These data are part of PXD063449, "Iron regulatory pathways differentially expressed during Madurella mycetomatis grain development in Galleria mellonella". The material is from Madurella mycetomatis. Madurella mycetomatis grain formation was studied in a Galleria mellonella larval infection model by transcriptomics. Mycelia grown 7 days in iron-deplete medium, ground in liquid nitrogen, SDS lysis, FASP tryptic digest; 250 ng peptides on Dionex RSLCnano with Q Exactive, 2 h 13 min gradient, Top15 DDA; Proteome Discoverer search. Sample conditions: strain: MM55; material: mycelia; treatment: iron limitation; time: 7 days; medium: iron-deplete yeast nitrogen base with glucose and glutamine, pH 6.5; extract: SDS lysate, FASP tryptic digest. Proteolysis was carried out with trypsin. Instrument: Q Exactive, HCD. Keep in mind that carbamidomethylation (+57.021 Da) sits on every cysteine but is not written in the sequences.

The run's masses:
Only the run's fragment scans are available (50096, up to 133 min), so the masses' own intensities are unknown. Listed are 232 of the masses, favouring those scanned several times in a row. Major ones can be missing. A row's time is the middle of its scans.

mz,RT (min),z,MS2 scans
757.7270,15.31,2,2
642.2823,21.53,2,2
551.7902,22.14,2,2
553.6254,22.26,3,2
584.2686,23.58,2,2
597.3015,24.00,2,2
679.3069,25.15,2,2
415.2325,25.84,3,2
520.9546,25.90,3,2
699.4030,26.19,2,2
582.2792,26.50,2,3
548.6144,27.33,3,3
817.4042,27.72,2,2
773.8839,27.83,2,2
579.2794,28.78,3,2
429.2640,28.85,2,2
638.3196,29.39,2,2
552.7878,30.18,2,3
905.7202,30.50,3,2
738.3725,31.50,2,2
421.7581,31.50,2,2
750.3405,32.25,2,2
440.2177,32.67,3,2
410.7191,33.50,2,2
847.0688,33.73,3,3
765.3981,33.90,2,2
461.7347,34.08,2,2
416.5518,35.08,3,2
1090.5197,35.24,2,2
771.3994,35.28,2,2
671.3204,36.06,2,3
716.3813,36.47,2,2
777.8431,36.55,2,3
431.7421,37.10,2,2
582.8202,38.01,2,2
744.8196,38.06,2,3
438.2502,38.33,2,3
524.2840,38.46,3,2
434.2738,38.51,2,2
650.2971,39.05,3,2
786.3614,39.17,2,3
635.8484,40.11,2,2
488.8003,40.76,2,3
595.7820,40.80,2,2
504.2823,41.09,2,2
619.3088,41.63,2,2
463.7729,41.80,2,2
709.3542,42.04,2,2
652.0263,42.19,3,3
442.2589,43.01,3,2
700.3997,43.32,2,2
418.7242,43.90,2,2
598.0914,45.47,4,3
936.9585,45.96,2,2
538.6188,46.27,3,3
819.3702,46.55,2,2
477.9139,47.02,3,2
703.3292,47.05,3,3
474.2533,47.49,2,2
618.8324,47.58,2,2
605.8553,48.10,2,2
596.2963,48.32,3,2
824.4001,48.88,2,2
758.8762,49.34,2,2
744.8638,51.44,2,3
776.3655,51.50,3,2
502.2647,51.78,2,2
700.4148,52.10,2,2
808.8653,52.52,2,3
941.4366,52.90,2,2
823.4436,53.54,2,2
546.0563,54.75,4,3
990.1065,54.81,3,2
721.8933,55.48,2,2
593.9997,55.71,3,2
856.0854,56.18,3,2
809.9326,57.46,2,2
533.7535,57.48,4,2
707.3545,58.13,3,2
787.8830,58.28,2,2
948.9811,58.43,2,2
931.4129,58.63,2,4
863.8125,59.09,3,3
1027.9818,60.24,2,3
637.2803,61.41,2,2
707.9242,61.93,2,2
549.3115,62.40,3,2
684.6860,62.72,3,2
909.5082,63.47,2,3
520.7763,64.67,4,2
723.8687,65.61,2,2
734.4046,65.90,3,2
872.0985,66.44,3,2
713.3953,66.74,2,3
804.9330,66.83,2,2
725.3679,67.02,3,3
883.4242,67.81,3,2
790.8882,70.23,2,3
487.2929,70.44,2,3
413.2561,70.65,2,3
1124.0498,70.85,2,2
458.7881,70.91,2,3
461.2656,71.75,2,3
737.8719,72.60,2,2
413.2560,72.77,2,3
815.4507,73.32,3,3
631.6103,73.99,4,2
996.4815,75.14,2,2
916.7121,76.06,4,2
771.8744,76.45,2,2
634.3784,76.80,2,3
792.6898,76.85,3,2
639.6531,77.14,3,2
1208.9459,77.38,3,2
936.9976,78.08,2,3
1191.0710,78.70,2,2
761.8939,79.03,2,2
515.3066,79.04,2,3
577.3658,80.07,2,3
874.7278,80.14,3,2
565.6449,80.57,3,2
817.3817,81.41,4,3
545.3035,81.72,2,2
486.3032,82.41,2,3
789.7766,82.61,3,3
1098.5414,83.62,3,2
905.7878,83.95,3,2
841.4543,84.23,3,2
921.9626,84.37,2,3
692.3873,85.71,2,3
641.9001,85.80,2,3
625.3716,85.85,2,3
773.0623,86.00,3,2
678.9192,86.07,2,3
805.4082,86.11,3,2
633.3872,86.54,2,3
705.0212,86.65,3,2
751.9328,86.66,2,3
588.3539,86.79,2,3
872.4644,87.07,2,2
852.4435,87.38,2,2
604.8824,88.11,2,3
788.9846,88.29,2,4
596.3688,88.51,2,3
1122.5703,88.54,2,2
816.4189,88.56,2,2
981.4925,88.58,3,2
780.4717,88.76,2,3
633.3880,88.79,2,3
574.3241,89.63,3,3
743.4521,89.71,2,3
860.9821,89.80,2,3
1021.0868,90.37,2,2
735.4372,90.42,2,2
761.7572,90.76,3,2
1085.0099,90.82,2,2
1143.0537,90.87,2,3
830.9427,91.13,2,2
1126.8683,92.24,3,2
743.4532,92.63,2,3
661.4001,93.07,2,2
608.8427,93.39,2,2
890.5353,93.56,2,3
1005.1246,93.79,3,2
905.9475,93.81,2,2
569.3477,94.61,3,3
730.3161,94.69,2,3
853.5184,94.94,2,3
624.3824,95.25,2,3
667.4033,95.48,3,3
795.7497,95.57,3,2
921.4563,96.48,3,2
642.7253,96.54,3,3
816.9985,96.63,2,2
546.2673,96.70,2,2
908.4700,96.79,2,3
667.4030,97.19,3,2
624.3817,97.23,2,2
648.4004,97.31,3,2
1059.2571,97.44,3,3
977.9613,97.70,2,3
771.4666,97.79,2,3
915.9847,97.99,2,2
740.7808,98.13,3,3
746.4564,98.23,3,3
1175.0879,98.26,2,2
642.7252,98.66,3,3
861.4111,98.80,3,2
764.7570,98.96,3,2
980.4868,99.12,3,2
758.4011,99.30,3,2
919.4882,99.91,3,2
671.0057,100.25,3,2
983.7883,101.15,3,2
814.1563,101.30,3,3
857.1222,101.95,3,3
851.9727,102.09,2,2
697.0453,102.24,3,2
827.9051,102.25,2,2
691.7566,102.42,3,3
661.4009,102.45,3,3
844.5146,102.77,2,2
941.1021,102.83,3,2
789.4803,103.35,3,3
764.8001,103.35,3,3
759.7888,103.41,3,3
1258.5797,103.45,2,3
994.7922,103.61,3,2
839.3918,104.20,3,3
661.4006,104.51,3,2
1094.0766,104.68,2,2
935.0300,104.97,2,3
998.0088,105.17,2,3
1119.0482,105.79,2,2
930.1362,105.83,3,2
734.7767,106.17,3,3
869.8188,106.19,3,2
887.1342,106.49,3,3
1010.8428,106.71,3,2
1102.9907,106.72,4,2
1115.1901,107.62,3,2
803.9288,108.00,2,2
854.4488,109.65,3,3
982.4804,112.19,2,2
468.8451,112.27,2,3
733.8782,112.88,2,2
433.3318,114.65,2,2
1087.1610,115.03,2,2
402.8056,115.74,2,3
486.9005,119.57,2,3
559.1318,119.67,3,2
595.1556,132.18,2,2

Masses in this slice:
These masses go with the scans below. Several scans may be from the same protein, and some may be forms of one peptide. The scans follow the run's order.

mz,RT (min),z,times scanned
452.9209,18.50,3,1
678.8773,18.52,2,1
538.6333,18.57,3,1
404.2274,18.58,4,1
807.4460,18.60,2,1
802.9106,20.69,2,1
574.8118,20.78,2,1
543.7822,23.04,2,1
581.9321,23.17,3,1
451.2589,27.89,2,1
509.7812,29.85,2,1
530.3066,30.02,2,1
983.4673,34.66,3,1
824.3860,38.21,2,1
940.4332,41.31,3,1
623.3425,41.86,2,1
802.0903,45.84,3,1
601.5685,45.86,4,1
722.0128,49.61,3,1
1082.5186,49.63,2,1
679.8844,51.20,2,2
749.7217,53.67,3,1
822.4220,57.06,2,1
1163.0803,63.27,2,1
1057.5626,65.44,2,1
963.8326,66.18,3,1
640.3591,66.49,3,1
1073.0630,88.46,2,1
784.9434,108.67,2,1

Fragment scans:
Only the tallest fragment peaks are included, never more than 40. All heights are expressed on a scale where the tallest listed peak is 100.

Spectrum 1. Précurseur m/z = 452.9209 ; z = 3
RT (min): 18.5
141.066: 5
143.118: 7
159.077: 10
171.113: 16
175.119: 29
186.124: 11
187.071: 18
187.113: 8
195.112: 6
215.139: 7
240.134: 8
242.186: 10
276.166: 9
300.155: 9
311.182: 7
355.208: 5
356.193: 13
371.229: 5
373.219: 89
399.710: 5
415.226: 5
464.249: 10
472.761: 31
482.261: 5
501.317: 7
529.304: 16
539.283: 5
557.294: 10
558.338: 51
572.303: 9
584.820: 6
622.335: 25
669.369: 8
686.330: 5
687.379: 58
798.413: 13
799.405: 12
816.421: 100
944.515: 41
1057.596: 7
Sequence: LGEIKEEGKPTR
Probability: 0.99
From: Large ribosomal subunit protein uL4 C-terminal domain-containing protein (MMYC01_208991, A0A175VVY8)
Interpreted peaks: a2 = 143.118 | int GE-CO = 159.077 | b2 = 171.113 | y1 = 175.119 | int GK = 186.124 | int GE = 187.071 | y3(2+) = 187.113 | int IK = 242.186 | y2 = 276.166 | b3 = 300.155 | y3-H2O = 355.208 | y3-NH3 = 356.193 | int EIK = 371.229 | y3 = 373.219 | y7-H2O(2+) = 399.710 | y11(3+) = 415.226 | y8-NH3(2+) = 464.249 | y8(2+) = 472.761 | y4 = 501.317 | y9(2+) = 529.304 | y5 = 558.338 | y10-H2O(2+) = 584.820 | y11(2+) = 622.335 | y6-H2O = 669.369 | y6 = 687.379 | y7-H2O = 798.413 | y7 = 816.421 | y8 = 944.515 | y9 = 1057.596

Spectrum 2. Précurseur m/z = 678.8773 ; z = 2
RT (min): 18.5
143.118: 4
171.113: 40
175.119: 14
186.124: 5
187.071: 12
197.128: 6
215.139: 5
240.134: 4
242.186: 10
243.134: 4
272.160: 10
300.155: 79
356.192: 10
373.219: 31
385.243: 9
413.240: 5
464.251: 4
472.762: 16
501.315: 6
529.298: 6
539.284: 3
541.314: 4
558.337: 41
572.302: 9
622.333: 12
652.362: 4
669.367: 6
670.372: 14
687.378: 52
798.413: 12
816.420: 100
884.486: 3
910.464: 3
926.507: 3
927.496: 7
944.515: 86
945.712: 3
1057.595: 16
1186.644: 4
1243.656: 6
The same neutral mass as scan 1, in a different charge state and at about the same time. The peaks in common include scan 1's y5, y6, y7, y8, y8(2+), y9, y9(2+) and y11(2+).
Sequence: LGEIKEEGKPTR
Probability: 0.99
From: Large ribosomal subunit protein uL4 C-terminal domain-containing protein (MMYC01_208991, A0A175VVY8)
Interpreted peaks: a2 = 143.118 | b2 = 171.113 | y1 = 175.119 | int GK = 186.124 | int GE = 187.071 | int EI-CO = 215.139 | int IK = 242.186 | int EI = 243.134 | a3 = 272.160 | b3 = 300.155 | y3-NH3 = 356.192 | y3 = 373.219 | a4 = 385.243 | b4 = 413.240 | y8-NH3(2+) = 464.251 | y8(2+) = 472.762 | y4 = 501.315 | y9(2+) = 529.298 | y5-NH3 = 541.314 | y5 = 558.337 | y11(2+) = 622.333 | b6-H2O = 652.362 | y6-H2O = 669.367 | b6 = 670.372 | y6 = 687.378 | y7-H2O = 798.413 | y7 = 816.420 | y8-H2O = 926.507 | y8-NH3 = 927.496 | y8 = 944.515 | y9 = 1057.595 | y10 = 1186.644 | y11 = 1243.656

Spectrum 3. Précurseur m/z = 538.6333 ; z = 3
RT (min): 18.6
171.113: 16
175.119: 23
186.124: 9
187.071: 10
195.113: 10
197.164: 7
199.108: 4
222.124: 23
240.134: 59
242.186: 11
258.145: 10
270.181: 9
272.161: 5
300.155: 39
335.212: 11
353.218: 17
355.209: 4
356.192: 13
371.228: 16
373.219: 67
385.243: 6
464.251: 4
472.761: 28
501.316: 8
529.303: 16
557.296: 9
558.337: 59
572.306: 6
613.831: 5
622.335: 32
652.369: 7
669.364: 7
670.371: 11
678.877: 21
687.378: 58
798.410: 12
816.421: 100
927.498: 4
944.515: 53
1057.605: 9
Against scan 1, the neutral mass is about 257.14 Da heavier. Recurring here: that scan's y5, y6, y7, y8, y8(2+), y9, y9(2+) and y11(2+). Moved by the same mass: scan 1's b3 to 557.296 (b5 here).
Sequence: EKLGEIKEEGKPTR
Probability: 0.99
From: Large ribosomal subunit protein uL4 C-terminal domain-containing protein (MMYC01_208991, A0A175VVY8)
Interpreted peaks: int LG = 171.113 | y1 = 175.119 | int GK = 186.124 | int GE = 187.071 | int PT = 199.108 | b2-H2O = 240.134 | int KL = 242.186 | b2 = 258.145 | int LGE = 300.155 | b3-H2O = 353.218 | y3-H2O = 355.209 | y3-NH3 = 356.192 | b3 = 371.228 | y3 = 373.219 | y8-NH3(2+) = 464.251 | y8(2+) = 472.761 | y4 = 501.316 | y9(2+) = 529.303 | b5 = 557.296 | y5 = 558.337 | y11(2+) = 622.335 | b6-H2O = 652.369 | y6-H2O = 669.364 | b6 = 670.371 | y12(2+) = 678.877 | y6 = 687.378 | y7-H2O = 798.410 | y7 = 816.421 | y8 = 944.515 | y9 = 1057.605

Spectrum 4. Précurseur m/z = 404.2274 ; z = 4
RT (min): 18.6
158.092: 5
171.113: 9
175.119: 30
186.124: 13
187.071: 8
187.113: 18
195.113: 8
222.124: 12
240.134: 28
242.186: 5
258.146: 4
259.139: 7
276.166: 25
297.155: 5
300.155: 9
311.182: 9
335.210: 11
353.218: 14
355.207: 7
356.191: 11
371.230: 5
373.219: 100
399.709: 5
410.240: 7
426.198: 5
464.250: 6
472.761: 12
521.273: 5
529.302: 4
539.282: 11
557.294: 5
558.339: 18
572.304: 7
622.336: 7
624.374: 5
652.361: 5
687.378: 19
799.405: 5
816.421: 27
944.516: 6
The same neutral mass as scan 3, at another charge and at about the same time. Recurring here: scan 3's y3, y5, y6, y7, y8, y8(2+), y9(2+) and y11(2+).
Sequence: EKLGEIKEEGKPTR
Probability: 0.99
From: Large ribosomal subunit protein uL4 C-terminal domain-containing protein (MMYC01_208991, A0A175VVY8)
Interpreted peaks: y1-NH3 = 158.092 | int LG = 171.113 | y1 = 175.119 | int GK = 186.124 | int GE = 187.071 | y3(2+) = 187.113 | b2-H2O = 240.134 | int KL = 242.186 | b2 = 258.146 | y2-NH3 = 259.139 | y2 = 276.166 | int LGE = 300.155 | b3-H2O = 353.218 | y3-H2O = 355.207 | y3-NH3 = 356.191 | b3 = 371.230 | y3 = 373.219 | y7-H2O(2+) = 399.709 | b4-H2O = 410.240 | y8-NH3(2+) = 464.250 | y8(2+) = 472.761 | y9(2+) = 529.302 | b5-H2O = 539.282 | b5 = 557.294 | y5 = 558.339 | y11(2+) = 622.336 | b6-H2O = 652.361 | y6 = 687.378 | y7 = 816.421 | y8 = 944.516

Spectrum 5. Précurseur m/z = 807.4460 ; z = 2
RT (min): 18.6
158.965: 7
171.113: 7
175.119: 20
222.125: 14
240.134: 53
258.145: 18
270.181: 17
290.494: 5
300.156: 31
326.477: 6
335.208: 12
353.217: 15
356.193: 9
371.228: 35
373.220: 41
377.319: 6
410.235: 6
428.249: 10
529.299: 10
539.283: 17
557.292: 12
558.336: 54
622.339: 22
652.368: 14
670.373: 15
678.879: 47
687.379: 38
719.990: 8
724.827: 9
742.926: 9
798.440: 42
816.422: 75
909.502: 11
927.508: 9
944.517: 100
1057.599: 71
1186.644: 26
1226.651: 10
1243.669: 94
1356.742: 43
The same neutral mass as scan 3, in a different charge state and at about the same time. Shared peaks include scan 3's y5, y6, y7, y8, y9, y9(2+), y11(2+) and y12(2+).
Sequence: EKLGEIKEEGKPTR
Probability: 0.99
From: Large ribosomal subunit protein uL4 C-terminal domain-containing protein (MMYC01_208991, A0A175VVY8)
Interpreted peaks: int LG = 171.113 | y1 = 175.119 | b2-H2O = 240.134 | b2 = 258.145 | int LGE = 300.156 | b3-H2O = 353.217 | y3-NH3 = 356.193 | b3 = 371.228 | y3 = 373.220 | b4 = 428.249 | y9(2+) = 529.299 | b5-H2O = 539.283 | b5 = 557.292 | y5 = 558.336 | y11(2+) = 622.339 | b6-H2O = 652.368 | b6 = 670.373 | y12(2+) = 678.879 | y6 = 687.379 | y13(2+) = 742.926 | precursor-H2O(2+) = 798.440 | y7 = 816.422 | b8-H2O = 909.502 | b8 = 927.508 | y8 = 944.517 | y9 = 1057.599 | y10 = 1186.644 | y11 = 1243.669 | y12 = 1356.742

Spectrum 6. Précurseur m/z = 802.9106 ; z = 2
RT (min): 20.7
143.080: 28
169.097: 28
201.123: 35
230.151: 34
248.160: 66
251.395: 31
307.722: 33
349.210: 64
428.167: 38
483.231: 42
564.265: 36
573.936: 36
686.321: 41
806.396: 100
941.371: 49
Sequence: ISVENAGKGDDAVTTK
Probability: 0.90
From: rRNA 2'-O-methyltransferase fibrillarin (MMYC01_204776, A0A175W2Z5)
Interpreted peaks: b2 = 201.123 | y2-H2O = 230.151 | y2 = 248.160 | y3 = 349.210 | y8 = 806.396

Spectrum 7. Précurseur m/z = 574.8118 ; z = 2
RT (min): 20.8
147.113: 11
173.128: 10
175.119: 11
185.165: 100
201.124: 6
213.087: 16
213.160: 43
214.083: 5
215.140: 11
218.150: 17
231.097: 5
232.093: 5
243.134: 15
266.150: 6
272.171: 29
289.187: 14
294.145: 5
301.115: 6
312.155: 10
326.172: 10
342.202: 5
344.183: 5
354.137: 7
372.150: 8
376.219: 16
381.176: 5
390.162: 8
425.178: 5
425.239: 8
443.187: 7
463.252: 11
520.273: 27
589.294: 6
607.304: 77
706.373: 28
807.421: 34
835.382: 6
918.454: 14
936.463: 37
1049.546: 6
Sequence: VLETVSGSSAAK
Probability: 0.99
From: Monothiol glutaredoxin-4 (MMYC01_202806, A0A175VVX2)
Interpreted peaks: y1 = 147.113 | a2 = 185.165 | y2-NH3 = 201.124 | int ET-H2O = 213.087 | b2 = 213.160 | int SGS-H2O = 214.083 | int LE-CO = 215.140 | y2 = 218.150 | int ET = 231.097 | int SGS = 232.093 | int LE = 243.134 | y3 = 289.187 | int LET-H2O = 326.172 | b3 = 342.202 | int LET = 344.183 | y4 = 376.219 | b4-H2O = 425.239 | y5 = 463.252 | y6 = 520.273 | y7-H2O = 589.294 | y7 = 607.304 | y8 = 706.373 | y9 = 807.421 | y10-H2O = 918.454 | y10 = 936.463 | y11 = 1049.546

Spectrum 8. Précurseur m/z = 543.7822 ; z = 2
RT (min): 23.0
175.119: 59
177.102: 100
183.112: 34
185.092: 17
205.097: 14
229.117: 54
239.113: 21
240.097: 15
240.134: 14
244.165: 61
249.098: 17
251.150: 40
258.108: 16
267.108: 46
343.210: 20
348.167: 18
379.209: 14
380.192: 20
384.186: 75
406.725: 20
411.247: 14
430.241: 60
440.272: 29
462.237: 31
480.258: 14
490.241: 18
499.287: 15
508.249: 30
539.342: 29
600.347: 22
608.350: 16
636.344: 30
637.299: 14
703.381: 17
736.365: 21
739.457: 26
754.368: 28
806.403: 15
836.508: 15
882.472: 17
Sequence: GFKEQLHEV
Probability: 0.95
From: Large ribosomal subunit protein uL4 C-terminal domain-containing protein (MMYC01_208991, A0A175VVY8)
Interpreted peaks: a2 = 177.102 | b2 = 205.097 | y2-H2O = 229.117 | y4-H2O(2+) = 240.134 | int QLH = 379.209 | int LHE = 380.192 | y3 = 384.186 | b4 = 462.237 | int KEQL = 499.287 | int EQLH = 508.249 | b6 = 703.381 | y6-H2O = 736.365 | y6 = 754.368 | y7 = 882.472

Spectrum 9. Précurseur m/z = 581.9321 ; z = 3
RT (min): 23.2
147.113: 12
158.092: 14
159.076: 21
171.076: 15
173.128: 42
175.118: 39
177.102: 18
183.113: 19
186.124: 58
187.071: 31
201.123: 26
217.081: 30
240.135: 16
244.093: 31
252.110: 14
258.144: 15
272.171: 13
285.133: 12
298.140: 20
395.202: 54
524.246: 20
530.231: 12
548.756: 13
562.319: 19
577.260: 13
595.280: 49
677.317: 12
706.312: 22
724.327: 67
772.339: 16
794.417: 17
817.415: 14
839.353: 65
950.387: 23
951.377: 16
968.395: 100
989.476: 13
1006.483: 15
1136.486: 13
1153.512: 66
Sequence: VTDAGFGKEDEAEYGR
Probability: 0.99
From: Oxidoreductase YdgJ (MMYC01_206134, A0A175W237)
Interpreted peaks: y1-NH3 = 158.092 | int DA-CO = 159.076 | a2 = 173.128 | y1 = 175.118 | b2-H2O = 183.113 | int GK = 186.124 | int DA = 187.071 | b2 = 201.123 | int TD = 217.081 | int KE-H2O = 240.135 | int DAG = 244.093 | int KE = 258.144 | y5(2+) = 298.140 | y3 = 395.202 | y4 = 524.246 | y9(2+) = 548.756 | y10(2+) = 577.260 | y5 = 595.280 | y6-H2O = 706.312 | y6 = 724.327 | y14(2+) = 772.339 | y7 = 839.353 | y8-H2O = 950.387 | y8-NH3 = 951.377 | y8 = 968.395 | y10-NH3 = 1136.486 | y10 = 1153.512

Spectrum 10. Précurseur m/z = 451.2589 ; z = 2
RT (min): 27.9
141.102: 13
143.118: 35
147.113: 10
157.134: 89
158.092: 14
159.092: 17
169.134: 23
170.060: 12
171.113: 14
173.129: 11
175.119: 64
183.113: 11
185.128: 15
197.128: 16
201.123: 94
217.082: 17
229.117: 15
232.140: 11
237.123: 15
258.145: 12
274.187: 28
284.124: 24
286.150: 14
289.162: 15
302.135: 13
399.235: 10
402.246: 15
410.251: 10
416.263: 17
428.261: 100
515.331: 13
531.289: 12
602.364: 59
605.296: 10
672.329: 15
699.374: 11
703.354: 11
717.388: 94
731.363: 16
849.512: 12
Sequence: AIDSVLQR
Probability: 0.99
From: Synaptobrevin homolog YKT6 (MMYC01_203067, A0A175W5Y9)
Interpreted peaks: a2 = 157.134 | y1-NH3 = 158.092 | y1 = 175.119 | b2 = 185.128 | int DSV-H2O = 284.124 | y2-NH3 = 286.150 | int DSV = 302.135 | y3-NH3 = 399.235 | y3 = 416.263 | y4 = 515.331 | y5 = 602.364 | y6-H2O = 699.374 | y6 = 717.388

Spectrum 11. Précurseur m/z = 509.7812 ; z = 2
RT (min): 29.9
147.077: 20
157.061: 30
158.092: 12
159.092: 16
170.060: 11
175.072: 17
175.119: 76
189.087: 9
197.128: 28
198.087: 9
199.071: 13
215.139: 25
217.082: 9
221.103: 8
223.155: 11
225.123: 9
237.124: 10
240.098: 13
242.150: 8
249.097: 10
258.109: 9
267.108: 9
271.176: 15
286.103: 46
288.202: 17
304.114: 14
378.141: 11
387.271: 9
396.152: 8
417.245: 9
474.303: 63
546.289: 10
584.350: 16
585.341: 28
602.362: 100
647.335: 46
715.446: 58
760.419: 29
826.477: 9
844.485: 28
Sequence: SSEIQSVLR
Probability: 0.99
From: Large ribosomal subunit protein uL4 C-terminal domain-containing protein (MMYC01_208991, A0A175VVY8)
Interpreted peaks: a2 = 147.077 | b2-H2O = 157.061 | y1-NH3 = 158.092 | b2 = 175.072 | y1 = 175.119 | int SE-CO = 189.087 | int SE-H2O = 199.071 | int SE = 217.082 | int IQ = 242.150 | y2-NH3 = 271.176 | b3-H2O = 286.103 | y2 = 288.202 | b3 = 304.114 | y3 = 387.271 | y4 = 474.303 | y5-H2O = 584.350 | y5-NH3 = 585.341 | y5 = 602.362 | y6 = 715.446 | y7-H2O = 826.477 | y7 = 844.485

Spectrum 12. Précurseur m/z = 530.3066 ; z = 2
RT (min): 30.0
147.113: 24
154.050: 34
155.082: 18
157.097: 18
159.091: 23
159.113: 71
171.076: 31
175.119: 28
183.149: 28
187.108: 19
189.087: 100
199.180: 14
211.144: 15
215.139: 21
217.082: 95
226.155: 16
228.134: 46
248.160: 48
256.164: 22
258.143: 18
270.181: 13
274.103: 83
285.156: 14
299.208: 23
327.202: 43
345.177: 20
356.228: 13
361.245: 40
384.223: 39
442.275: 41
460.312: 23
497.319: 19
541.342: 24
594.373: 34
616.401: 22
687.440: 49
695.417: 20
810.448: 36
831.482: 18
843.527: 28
Sequence: SEGVAGVVITK
Probability: 0.99
From: Synaptobrevin homolog YKT6 (MMYC01_203067, A0A175W5Y9)
Interpreted peaks: y1 = 147.113 | a2 = 189.087 | b2 = 217.082 | int GVA = 228.134 | y2 = 248.160 | int GVV = 256.164 | b3 = 274.103 | int GVAG = 285.156 | int VAGV = 327.202 | y3 = 361.245 | y4 = 460.312 | y6 = 616.401 | y7 = 687.440 | y9 = 843.527

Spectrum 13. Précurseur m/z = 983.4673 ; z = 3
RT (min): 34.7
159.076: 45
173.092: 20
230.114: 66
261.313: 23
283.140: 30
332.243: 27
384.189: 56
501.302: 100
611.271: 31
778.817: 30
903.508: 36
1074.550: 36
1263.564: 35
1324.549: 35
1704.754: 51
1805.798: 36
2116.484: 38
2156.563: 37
Sequence: TGAATIADAGATAAVSNNEGEVETEDPEKK via the M+2 peak
Probability: 0.60
From: Monothiol glutaredoxin-4 (MMYC01_202806, A0A175VVX2), if the peptide is right
Interpreted peaks: b2 = 159.076 | int AT = 173.092 | b3 = 230.114 | b4-H2O = 283.140 | b5-H2O = 384.189 | y4 = 501.302 | y15 = 1704.754

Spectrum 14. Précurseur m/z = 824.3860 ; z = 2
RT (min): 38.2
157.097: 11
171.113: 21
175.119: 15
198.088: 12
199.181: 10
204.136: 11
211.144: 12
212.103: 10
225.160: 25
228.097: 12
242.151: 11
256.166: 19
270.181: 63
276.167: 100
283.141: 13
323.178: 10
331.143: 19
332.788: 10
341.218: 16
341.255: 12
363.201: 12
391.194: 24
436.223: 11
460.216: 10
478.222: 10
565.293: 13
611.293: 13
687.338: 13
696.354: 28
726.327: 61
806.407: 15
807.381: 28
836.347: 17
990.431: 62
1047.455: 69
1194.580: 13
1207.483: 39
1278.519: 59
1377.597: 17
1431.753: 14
Sequence: IGVVACGPGGLCDDTR via the M+1 peak
Probability: 0.99
From: Ferric/cupric reductase transmembrane component 1 (MMYC01_200844, A0A175WGM4)
Interpreted peaks: int GV = 157.097 | b2 = 171.113 | y1 = 175.119 | int GPG = 212.103 | int GVV = 256.166 | b3 = 270.181 | y2 = 276.167 | int VAC = 331.143 | y3 = 391.194 | y9 = 990.431 | y10 = 1047.455 | y11 = 1207.483 | y12 = 1278.519 | y13 = 1377.597

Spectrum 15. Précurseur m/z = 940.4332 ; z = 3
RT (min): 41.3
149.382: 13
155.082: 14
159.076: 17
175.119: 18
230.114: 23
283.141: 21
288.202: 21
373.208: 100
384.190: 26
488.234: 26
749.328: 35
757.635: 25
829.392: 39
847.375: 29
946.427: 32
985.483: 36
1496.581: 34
Sequence: TGAATIADAGATAAVSNNEGEVETEDPEK via the M+1 peak
Probability: 0.85
From: Monothiol glutaredoxin-4 (MMYC01_202806, A0A175VVX2)
Interpreted peaks: b2 = 159.076 | b3 = 230.114 | b4-H2O = 283.141 | y3 = 373.208 | b5-H2O = 384.190 | y4 = 488.234 | b10 = 829.392 | y7 = 847.375 | y8 = 946.427

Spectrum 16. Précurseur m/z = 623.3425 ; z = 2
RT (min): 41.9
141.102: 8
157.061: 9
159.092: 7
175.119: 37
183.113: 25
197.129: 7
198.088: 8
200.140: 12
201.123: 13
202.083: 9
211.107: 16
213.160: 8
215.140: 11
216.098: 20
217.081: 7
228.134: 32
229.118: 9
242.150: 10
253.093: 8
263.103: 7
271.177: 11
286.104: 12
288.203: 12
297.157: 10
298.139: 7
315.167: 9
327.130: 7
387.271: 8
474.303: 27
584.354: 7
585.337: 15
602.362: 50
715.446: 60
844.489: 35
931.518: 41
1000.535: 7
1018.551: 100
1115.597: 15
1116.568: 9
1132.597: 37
Against scan 11, this peptide measures about 227.12 Da heavier. Recurring here: that scan's y1, y2, y3, y4, y5, y6 and y7.
Sequence: INSSEIQSVLR
Probability: 0.99
From: Large ribosomal subunit protein uL4 C-terminal domain-containing protein (MMYC01_208991, A0A175VVY8)
Interpreted peaks: y1 = 175.119 | int QS-H2O = 198.088 | a2 = 200.140 | int NS = 202.083 | b2-NH3 = 211.107 | int VL = 213.160 | int QS = 216.098 | int SE = 217.081 | b2 = 228.134 | int IQ = 242.150 | y2-NH3 = 271.177 | y2 = 288.203 | b3-H2O = 297.157 | b3-NH3 = 298.139 | b3 = 315.167 | y3 = 387.271 | y4 = 474.303 | y5-H2O = 584.354 | y5-NH3 = 585.337 | y5 = 602.362 | y6 = 715.446 | y7 = 844.489 | y8 = 931.518 | y9-H2O = 1000.535 | y9 = 1018.551 | y10 = 1132.597

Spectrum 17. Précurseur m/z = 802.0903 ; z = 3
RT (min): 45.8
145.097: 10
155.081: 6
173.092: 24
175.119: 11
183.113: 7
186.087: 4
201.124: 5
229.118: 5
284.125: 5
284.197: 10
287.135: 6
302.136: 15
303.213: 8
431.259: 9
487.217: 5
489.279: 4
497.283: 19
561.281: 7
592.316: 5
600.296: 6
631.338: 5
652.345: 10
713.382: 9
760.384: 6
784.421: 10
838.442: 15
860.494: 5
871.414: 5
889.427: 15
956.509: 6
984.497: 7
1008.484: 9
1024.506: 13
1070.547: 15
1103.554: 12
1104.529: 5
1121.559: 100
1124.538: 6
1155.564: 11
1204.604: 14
Sequence: GGKEDLLATANLVPGESVYGEKR via the M+1 peak
Probability: 0.99
From: rRNA 2'-O-methyltransferase fibrillarin (MMYC01_204776, A0A175W2Z5)
Interpreted peaks: int AT-CO = 145.097 | int PG = 155.081 | int AT = 173.092 | y1 = 175.119 | int AN = 186.087 | int DL-CO = 201.124 | int DL = 229.118 | int PGE = 284.125 | int TAN = 287.135 | y2 = 303.213 | b5 = 487.217 | y4 = 489.279 | y10(2+) = 561.281 | b12(2+) = 592.316 | b6 = 600.296 | y5 = 652.345 | b7 = 713.382 | b8 = 784.421 | y7 = 838.442 | b10 = 956.509 | y9 = 1024.506 | b11 = 1070.547 | y10-H2O = 1103.554 | y10-NH3 = 1104.529 | y10 = 1121.559

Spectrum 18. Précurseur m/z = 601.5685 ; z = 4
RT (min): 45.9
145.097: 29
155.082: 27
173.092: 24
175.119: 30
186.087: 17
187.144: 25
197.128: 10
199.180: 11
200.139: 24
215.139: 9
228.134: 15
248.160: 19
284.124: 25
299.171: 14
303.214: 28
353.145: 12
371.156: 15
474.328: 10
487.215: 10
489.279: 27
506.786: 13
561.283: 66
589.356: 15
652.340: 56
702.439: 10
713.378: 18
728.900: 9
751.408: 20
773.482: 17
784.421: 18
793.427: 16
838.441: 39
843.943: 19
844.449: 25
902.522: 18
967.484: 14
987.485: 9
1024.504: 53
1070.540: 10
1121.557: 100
Sequence: GGKEDLLATANLVPGESVYGEKR
Probability: 0.99
From: rRNA 2'-O-methyltransferase fibrillarin (MMYC01_204776, A0A175W2Z5)
Interpreted peaks: int AT-CO = 145.097 | int PG = 155.082 | int AT = 173.092 | y1 = 175.119 | int AN = 186.087 | int VP = 197.128 | int NL-CO = 200.139 | int NL = 228.134 | int PGE = 284.124 | int ANL = 299.171 | y2 = 303.214 | int PGES = 371.156 | b5 = 487.215 | y4 = 489.279 | y10(2+) = 561.283 | y5 = 652.340 | b7 = 713.378 | y6 = 751.408 | b8 = 784.421 | y7 = 838.441 | y8 = 967.484 | y9 = 1024.504 | b11 = 1070.540 | y10 = 1121.557

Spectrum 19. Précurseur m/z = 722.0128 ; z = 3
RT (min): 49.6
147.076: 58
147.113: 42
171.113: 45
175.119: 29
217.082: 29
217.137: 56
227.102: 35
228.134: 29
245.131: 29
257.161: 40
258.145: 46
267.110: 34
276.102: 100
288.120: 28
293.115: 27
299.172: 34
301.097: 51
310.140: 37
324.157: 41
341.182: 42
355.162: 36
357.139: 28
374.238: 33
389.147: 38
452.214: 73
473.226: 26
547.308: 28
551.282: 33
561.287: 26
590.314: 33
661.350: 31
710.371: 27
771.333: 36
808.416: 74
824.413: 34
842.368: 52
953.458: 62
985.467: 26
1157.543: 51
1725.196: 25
Sequence: ASCIDSTAPPEQVFASEVQK
Probability: 0.90
From: rRNA 2'-O-methyltransferase fibrillarin (MMYC01_204776, A0A175W2Z5)
Interpreted peaks: y1 = 147.113 | y2-H2O = 257.161 | y2-NH3 = 258.145 | b3-H2O = 301.097 | y3 = 374.238 | y5 = 590.314 | y6 = 661.350 | y7 = 808.416

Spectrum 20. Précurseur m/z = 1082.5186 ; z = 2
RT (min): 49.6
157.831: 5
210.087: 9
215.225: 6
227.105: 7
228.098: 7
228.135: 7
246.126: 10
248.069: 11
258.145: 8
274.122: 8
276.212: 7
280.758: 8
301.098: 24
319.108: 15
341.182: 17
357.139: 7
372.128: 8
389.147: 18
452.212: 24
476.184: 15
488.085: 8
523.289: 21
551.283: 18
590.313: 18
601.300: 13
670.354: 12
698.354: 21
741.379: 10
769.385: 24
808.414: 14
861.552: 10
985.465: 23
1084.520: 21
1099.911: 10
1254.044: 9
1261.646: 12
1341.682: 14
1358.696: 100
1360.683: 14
Sequence: ASCIDSTAPPEQVFASEVQK
Probability: 0.90
From: rRNA 2'-O-methyltransferase fibrillarin (MMYC01_204776, A0A175W2Z5)
Interpreted peaks: y2-NH3 = 258.145 | b3-H2O = 301.098 | b3 = 319.108 | int CID = 389.147 | int PPEQ = 452.212 | int SCID = 476.184 | int PPEQV = 551.283 | y5 = 590.313 | int PEQVF = 601.300 | int PPEQVF = 698.354 | y7 = 808.414 | y11 = 1261.646 | y12-NH3 = 1341.682 | y12 = 1358.696

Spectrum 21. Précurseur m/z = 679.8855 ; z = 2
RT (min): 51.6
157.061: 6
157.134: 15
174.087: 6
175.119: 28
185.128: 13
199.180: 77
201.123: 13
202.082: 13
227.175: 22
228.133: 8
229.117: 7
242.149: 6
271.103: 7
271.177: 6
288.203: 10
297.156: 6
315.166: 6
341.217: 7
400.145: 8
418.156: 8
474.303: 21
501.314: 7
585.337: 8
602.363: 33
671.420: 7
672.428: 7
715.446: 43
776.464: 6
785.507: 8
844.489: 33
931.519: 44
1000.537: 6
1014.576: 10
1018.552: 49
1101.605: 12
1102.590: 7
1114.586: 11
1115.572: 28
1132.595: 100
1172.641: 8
Compared with scan 16, this peptide measures about 113.09 Da heavier. The peaks in common include that scan's y2, y4, y5, y6, y7, y8, y9 and y10. Moved by the same mass: that scan's b2 to 341.217 (b3 here).
Sequence: LINSSEIQSVLR
Probability: 0.99
From: Large ribosomal subunit protein uL4 C-terminal domain-containing protein (MMYC01_208991, A0A175VVY8)
Interpreted peaks: int NS-CO = 174.087 | y1 = 175.119 | a2 = 199.180 | int NS = 202.082 | b2 = 227.175 | int IN = 228.133 | int IQ = 242.149 | y2-NH3 = 271.177 | y2 = 288.203 | int INS-H2O = 297.156 | int INS = 315.166 | b3 = 341.217 | int NSSE = 418.156 | y4 = 474.303 | y5-NH3 = 585.337 | y5 = 602.363 | y6 = 715.446 | y7 = 844.489 | y8 = 931.519 | y9-H2O = 1000.537 | y9 = 1018.552 | y10-H2O = 1114.586 | y10-NH3 = 1115.572 | y10 = 1132.595

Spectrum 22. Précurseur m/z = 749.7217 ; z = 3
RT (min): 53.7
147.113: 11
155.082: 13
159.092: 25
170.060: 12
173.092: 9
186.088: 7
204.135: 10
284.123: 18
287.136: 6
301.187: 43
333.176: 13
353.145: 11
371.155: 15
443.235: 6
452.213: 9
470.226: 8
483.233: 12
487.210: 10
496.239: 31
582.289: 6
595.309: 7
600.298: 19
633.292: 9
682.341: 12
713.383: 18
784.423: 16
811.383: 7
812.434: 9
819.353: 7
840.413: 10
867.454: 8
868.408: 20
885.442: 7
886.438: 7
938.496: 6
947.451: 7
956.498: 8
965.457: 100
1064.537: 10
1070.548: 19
Relative to scan 18, the neutral mass is about 156.10 Da lighter. Shared peaks include scan 18's b5, b7, b8 and b11. Moved by the same mass: that scan's y2 to 147.113 (y1 here), y4 to 333.176 (y3 here), y5 to 496.239 (y4 here), y6 to 595.309 (y5 here), y7 to 682.341 (y6 here).
Sequence: GGKEDLLATANLVPGESVYGEK
Probability: 0.99
From: rRNA 2'-O-methyltransferase fibrillarin (MMYC01_204776, A0A175W2Z5)
Interpreted peaks: y1 = 147.113 | int PG = 155.082 | int AT = 173.092 | int AN = 186.088 | int PGE = 284.123 | int TAN = 287.136 | y3 = 333.176 | int PGES = 371.155 | b9(2+) = 443.235 | int PGESV = 470.226 | y9(2+) = 483.233 | b5 = 487.210 | y4 = 496.239 | b6-H2O = 582.289 | y5 = 595.309 | b6 = 600.298 | int PGESVY = 633.292 | y6 = 682.341 | b7 = 713.383 | b8 = 784.423 | y7 = 811.383 | b9-H2O = 867.454 | y8 = 868.408 | y18(2+) = 938.496 | y9-H2O = 947.451 | b10 = 956.498 | y9 = 965.457 | y10 = 1064.537 | b11 = 1070.548

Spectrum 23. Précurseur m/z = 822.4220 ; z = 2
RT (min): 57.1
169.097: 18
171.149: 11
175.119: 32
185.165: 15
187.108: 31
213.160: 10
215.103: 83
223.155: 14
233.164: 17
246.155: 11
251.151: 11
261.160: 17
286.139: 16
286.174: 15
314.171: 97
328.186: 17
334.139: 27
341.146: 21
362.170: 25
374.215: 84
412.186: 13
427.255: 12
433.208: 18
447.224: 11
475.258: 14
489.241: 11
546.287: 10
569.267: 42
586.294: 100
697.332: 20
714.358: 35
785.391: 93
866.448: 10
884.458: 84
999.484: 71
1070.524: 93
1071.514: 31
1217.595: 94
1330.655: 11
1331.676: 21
Sequence: VDVIFADVAQPDQAR
Probability: 0.99
From: rRNA 2'-O-methyltransferase fibrillarin (MMYC01_204776, A0A175W2Z5)
Interpreted peaks: y1 = 175.119 | int VI-CO = 185.165 | a2 = 187.108 | int VI = 213.160 | b2 = 215.103 | int IF-CO = 233.164 | y2 = 246.155 | int IF = 261.160 | int ADV = 286.139 | a3 = 286.174 | b3 = 314.171 | int DVI = 328.186 | int FAD = 334.139 | int QPD = 341.146 | y3 = 374.215 | int AQPD = 412.186 | b4 = 427.255 | int FADV = 433.208 | int IFAD = 447.224 | int DVIF = 475.258 | y4 = 489.241 | y5-NH3 = 569.267 | y5 = 586.294 | y6-NH3 = 697.332 | y6 = 714.358 | y7 = 785.391 | y8-H2O = 866.448 | y8 = 884.458 | y9 = 999.484 | y10 = 1070.524 | y11 = 1217.595

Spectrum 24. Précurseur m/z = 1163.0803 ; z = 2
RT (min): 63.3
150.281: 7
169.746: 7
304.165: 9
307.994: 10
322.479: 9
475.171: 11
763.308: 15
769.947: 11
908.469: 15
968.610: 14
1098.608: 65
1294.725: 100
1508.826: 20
Sequence: AVESGNEEDVPVPASQAAWVLR via the M+1 peak
Probability: 0.60
From: Oxidoreductase YdgJ (MMYC01_206134, A0A175W237), if the peptide is right
Interpreted peaks: y10 = 1098.608 | y12 = 1294.725 | y14 = 1508.826

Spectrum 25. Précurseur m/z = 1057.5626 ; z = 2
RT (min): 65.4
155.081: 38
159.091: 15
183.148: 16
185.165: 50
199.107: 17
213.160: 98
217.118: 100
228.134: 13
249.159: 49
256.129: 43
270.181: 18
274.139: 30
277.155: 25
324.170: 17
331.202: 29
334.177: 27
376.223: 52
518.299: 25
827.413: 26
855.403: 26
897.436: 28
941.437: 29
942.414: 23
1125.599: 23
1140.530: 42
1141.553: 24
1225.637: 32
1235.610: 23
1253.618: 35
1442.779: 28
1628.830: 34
Sequence: VLYLGAASGTSVSHVADIVGPT
Probability: 0.90
From: rRNA 2'-O-methyltransferase fibrillarin (MMYC01_204776, A0A175W2Z5)
Interpreted peaks: int GP = 155.081 | a2 = 185.165 | y2-H2O = 199.107 | b2 = 213.160 | y2 = 217.118 | int LY-CO = 249.159 | y3-H2O = 256.129 | int IVG = 270.181 | y3 = 274.139 | int LY = 277.155 | int YLG = 334.177 | b3 = 376.223 | b17 = 1628.830

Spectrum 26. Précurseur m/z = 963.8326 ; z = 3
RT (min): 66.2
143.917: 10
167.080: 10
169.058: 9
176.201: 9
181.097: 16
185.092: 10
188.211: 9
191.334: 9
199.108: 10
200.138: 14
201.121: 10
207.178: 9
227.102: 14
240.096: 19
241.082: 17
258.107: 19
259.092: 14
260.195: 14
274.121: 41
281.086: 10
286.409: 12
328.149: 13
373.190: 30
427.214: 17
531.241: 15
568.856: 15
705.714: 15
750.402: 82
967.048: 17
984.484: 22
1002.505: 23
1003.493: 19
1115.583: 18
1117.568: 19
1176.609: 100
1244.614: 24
Sequence: LCVVKEDGTIEEQVLPTVEPETYLK
Probability: 0.90
From: Oxidoreductase YdgJ (MMYC01_206134, A0A175W237)
Interpreted peaks: int PT-H2O = 181.097 | int PT = 199.108 | int TV = 201.121 | int EP = 227.102 | int EQ-H2O = 240.096 | int EE-H2O = 241.082 | int EQ = 258.107 | int EE = 259.092 | y2 = 260.195 | b2 = 274.121 | int PET = 328.149 | b3 = 373.190 | y6 = 750.402 | b9-H2O = 984.484 | b9 = 1002.505 | b10 = 1115.583 | y10 = 1176.609 | b11 = 1244.614

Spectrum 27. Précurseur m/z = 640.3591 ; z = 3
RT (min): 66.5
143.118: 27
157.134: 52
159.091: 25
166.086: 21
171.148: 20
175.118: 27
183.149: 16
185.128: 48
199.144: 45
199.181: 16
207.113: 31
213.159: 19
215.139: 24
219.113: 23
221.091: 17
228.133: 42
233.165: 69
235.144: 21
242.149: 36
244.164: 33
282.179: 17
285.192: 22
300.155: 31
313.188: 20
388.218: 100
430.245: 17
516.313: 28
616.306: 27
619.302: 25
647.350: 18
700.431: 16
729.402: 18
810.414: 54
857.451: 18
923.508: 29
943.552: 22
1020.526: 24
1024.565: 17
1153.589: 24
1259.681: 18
Sequence: LAAGILGGLETIYMKPGSK
Probability: 0.99
From: rRNA 2'-O-methyltransferase fibrillarin (MMYC01_204776, A0A175W2Z5)
Interpreted peaks: a2 = 157.134 | b2 = 185.128 | int LGG = 228.133 | int AGI = 242.149 | a4 = 285.192 | int GLE = 300.155 | b4 = 313.188 | y4 = 388.218 | y5 = 516.313 | y6 = 647.350 | y7 = 810.414 | y8 = 923.508 | y9 = 1024.565 | y10 = 1153.589

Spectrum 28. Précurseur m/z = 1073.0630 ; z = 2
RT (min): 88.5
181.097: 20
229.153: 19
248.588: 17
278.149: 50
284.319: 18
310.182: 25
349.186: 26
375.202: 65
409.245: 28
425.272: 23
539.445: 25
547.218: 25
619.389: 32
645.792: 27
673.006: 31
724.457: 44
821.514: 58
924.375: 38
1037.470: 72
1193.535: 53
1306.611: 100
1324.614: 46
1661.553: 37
Sequence: VEDWEQHLSSLPPPTLLIA
Probability: 0.60
From: Monothiol glutaredoxin-4 (MMYC01_202806, A0A175VVX2), if the peptide is right
Interpreted peaks: int PPTL = 409.245 | int PTLL = 425.272 | y7 = 724.457 | y8 = 821.514 | b7 = 924.375 | b8 = 1037.470 | b10-H2O = 1193.535 | b11-H2O = 1306.611 | b11 = 1324.614

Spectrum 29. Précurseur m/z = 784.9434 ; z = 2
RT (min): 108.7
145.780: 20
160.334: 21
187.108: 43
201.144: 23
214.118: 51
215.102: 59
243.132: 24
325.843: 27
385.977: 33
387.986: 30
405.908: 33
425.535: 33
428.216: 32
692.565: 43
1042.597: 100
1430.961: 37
Sequence: DVVNVWLEAVGLVR
Probability: 0.60
From: ABC transporter CDR4 (MMYC01_201871, A0A175WD53), if the peptide is right
Interpreted peaks: a2 = 187.108 | b2 = 215.102 | b4 = 428.216 | y9 = 1042.597

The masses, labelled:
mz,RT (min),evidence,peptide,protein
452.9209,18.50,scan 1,LGEIKEEGKPTR,Large ribosomal subunit protein uL4 C-terminal domain-containing protein (A0A175VVY8)
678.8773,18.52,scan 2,LGEIKEEGKPTR,Large ribosomal subunit protein uL4 C-terminal domain-containing protein (A0A175VVY8)
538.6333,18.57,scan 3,EKLGEIKEEGKPTR,Large ribosomal subunit protein uL4 C-terminal domain-containing protein (A0A175VVY8)
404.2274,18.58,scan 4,EKLGEIKEEGKPTR,Large ribosomal subunit protein uL4 C-terminal domain-containing protein (A0A175VVY8)
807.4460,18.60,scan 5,EKLGEIKEEGKPTR,Large ribosomal subunit protein uL4 C-terminal domain-containing protein (A0A175VVY8)
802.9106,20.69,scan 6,ISVENAGKGDDAVTTK,rRNA 2'-O-methyltransferase fibrillarin (A0A175W2Z5)
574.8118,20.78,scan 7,VLETVSGSSAAK,Monothiol glutaredoxin-4 (A0A175VVX2)
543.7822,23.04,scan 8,GFKEQLHEV,Large ribosomal subunit protein uL4 C-terminal domain-containing protein (A0A175VVY8)
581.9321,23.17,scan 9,VTDAGFGKEDEAEYGR,Oxidoreductase YdgJ (A0A175W237)
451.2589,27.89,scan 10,AIDSVLQR,Synaptobrevin homolog YKT6 (A0A175W5Y9)
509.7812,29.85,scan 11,SSEIQSVLR,Large ribosomal subunit protein uL4 C-terminal domain-containing protein (A0A175VVY8)
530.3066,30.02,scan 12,SEGVAGVVITK,Synaptobrevin homolog YKT6 (A0A175W5Y9)
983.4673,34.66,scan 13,TGAATIADAGATAAVSNNEGEVETEDPEKK via the M+2 peak (uncertain),"Monothiol glutaredoxin-4 (A0A175VVX2), if the peptide is right"
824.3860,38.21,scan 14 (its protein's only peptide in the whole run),IGVVACGPGGLCDDTR via the M+1 peak,Ferric/cupric reductase transmembrane component 1 (A0A175WGM4) (rests on one peptide)
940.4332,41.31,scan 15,TGAATIADAGATAAVSNNEGEVETEDPEK via the M+1 peak,Monothiol glutaredoxin-4 (A0A175VVX2)
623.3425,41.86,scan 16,INSSEIQSVLR,Large ribosomal subunit protein uL4 C-terminal domain-containing protein (A0A175VVY8)
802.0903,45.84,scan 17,GGKEDLLATANLVPGESVYGEKR via the M+1 peak,rRNA 2'-O-methyltransferase fibrillarin (A0A175W2Z5)
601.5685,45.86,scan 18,GGKEDLLATANLVPGESVYGEKR,rRNA 2'-O-methyltransferase fibrillarin (A0A175W2Z5)
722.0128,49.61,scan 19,ASCIDSTAPPEQVFASEVQK,rRNA 2'-O-methyltransferase fibrillarin (A0A175W2Z5)
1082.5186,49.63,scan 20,ASCIDSTAPPEQVFASEVQK,rRNA 2'-O-methyltransferase fibrillarin (A0A175W2Z5)
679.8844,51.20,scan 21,LINSSEIQSVLR,Large ribosomal subunit protein uL4 C-terminal domain-containing protein (A0A175VVY8)
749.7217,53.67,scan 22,GGKEDLLATANLVPGESVYGEK,rRNA 2'-O-methyltransferase fibrillarin (A0A175W2Z5)
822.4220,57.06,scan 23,VDVIFADVAQPDQAR,rRNA 2'-O-methyltransferase fibrillarin (A0A175W2Z5)
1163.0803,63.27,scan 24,AVESGNEEDVPVPASQAAWVLR via the M+1 peak (uncertain),"Oxidoreductase YdgJ (A0A175W237), if the peptide is right"
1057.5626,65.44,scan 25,VLYLGAASGTSVSHVADIVGPT,rRNA 2'-O-methyltransferase fibrillarin (A0A175W2Z5)
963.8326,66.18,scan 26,LCVVKEDGTIEEQVLPTVEPETYLK,Oxidoreductase YdgJ (A0A175W237)
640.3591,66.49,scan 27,LAAGILGGLETIYMKPGSK,rRNA 2'-O-methyltransferase fibrillarin (A0A175W2Z5)
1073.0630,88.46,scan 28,VEDWEQHLSSLPPPTLLIA (uncertain),"Monothiol glutaredoxin-4 (A0A175VVX2), if the peptide is right"
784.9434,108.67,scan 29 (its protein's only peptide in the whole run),DVVNVWLEAVGLVR (uncertain),"ABC transporter CDR4 (A0A175WD53), if the peptide is right (rests on one peptide)"

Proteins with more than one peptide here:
- Scans 1, 2, 3, 4, 5, 8, 11, 16 and 21: 6 peptides of Large ribosomal subunit protein uL4 C-terminal domain-containing protein (MMYC01_208991, A0A175VVY8). These scans cover residues 290-301, 339-352 and 356-364 of its 364 residues.
- Scans 6, 17, 18, 19, 20, 22, 23, 25 and 27: 7 peptides of rRNA 2'-O-methyltransferase fibrillarin (MMYC01_204776, A0A175W2Z5). These scans cover residues 86-124, 137-177, 223-237 and 259-278 of its 313 residues.
- Scans 7 and 15: 2 peptides of Monothiol glutaredoxin-4 (MMYC01_202806, A0A175VVX2). These scans cover residues 93-104 and 116-144 of its 259 residues. Scans 13 and 28 may belong here too.
- Scans 9 and 26: 2 peptides of Oxidoreductase YdgJ (MMYC01_206134, A0A175W237). These scans cover residues 285-325 of its 371 residues. Scan 24 may belong here too.
- Scans 10 and 12: 2 peptides of Synaptobrevin homolog YKT6 (MMYC01_203067, A0A175W5Y9). These scans cover residues 72-82 and 156-163 of its 198 residues.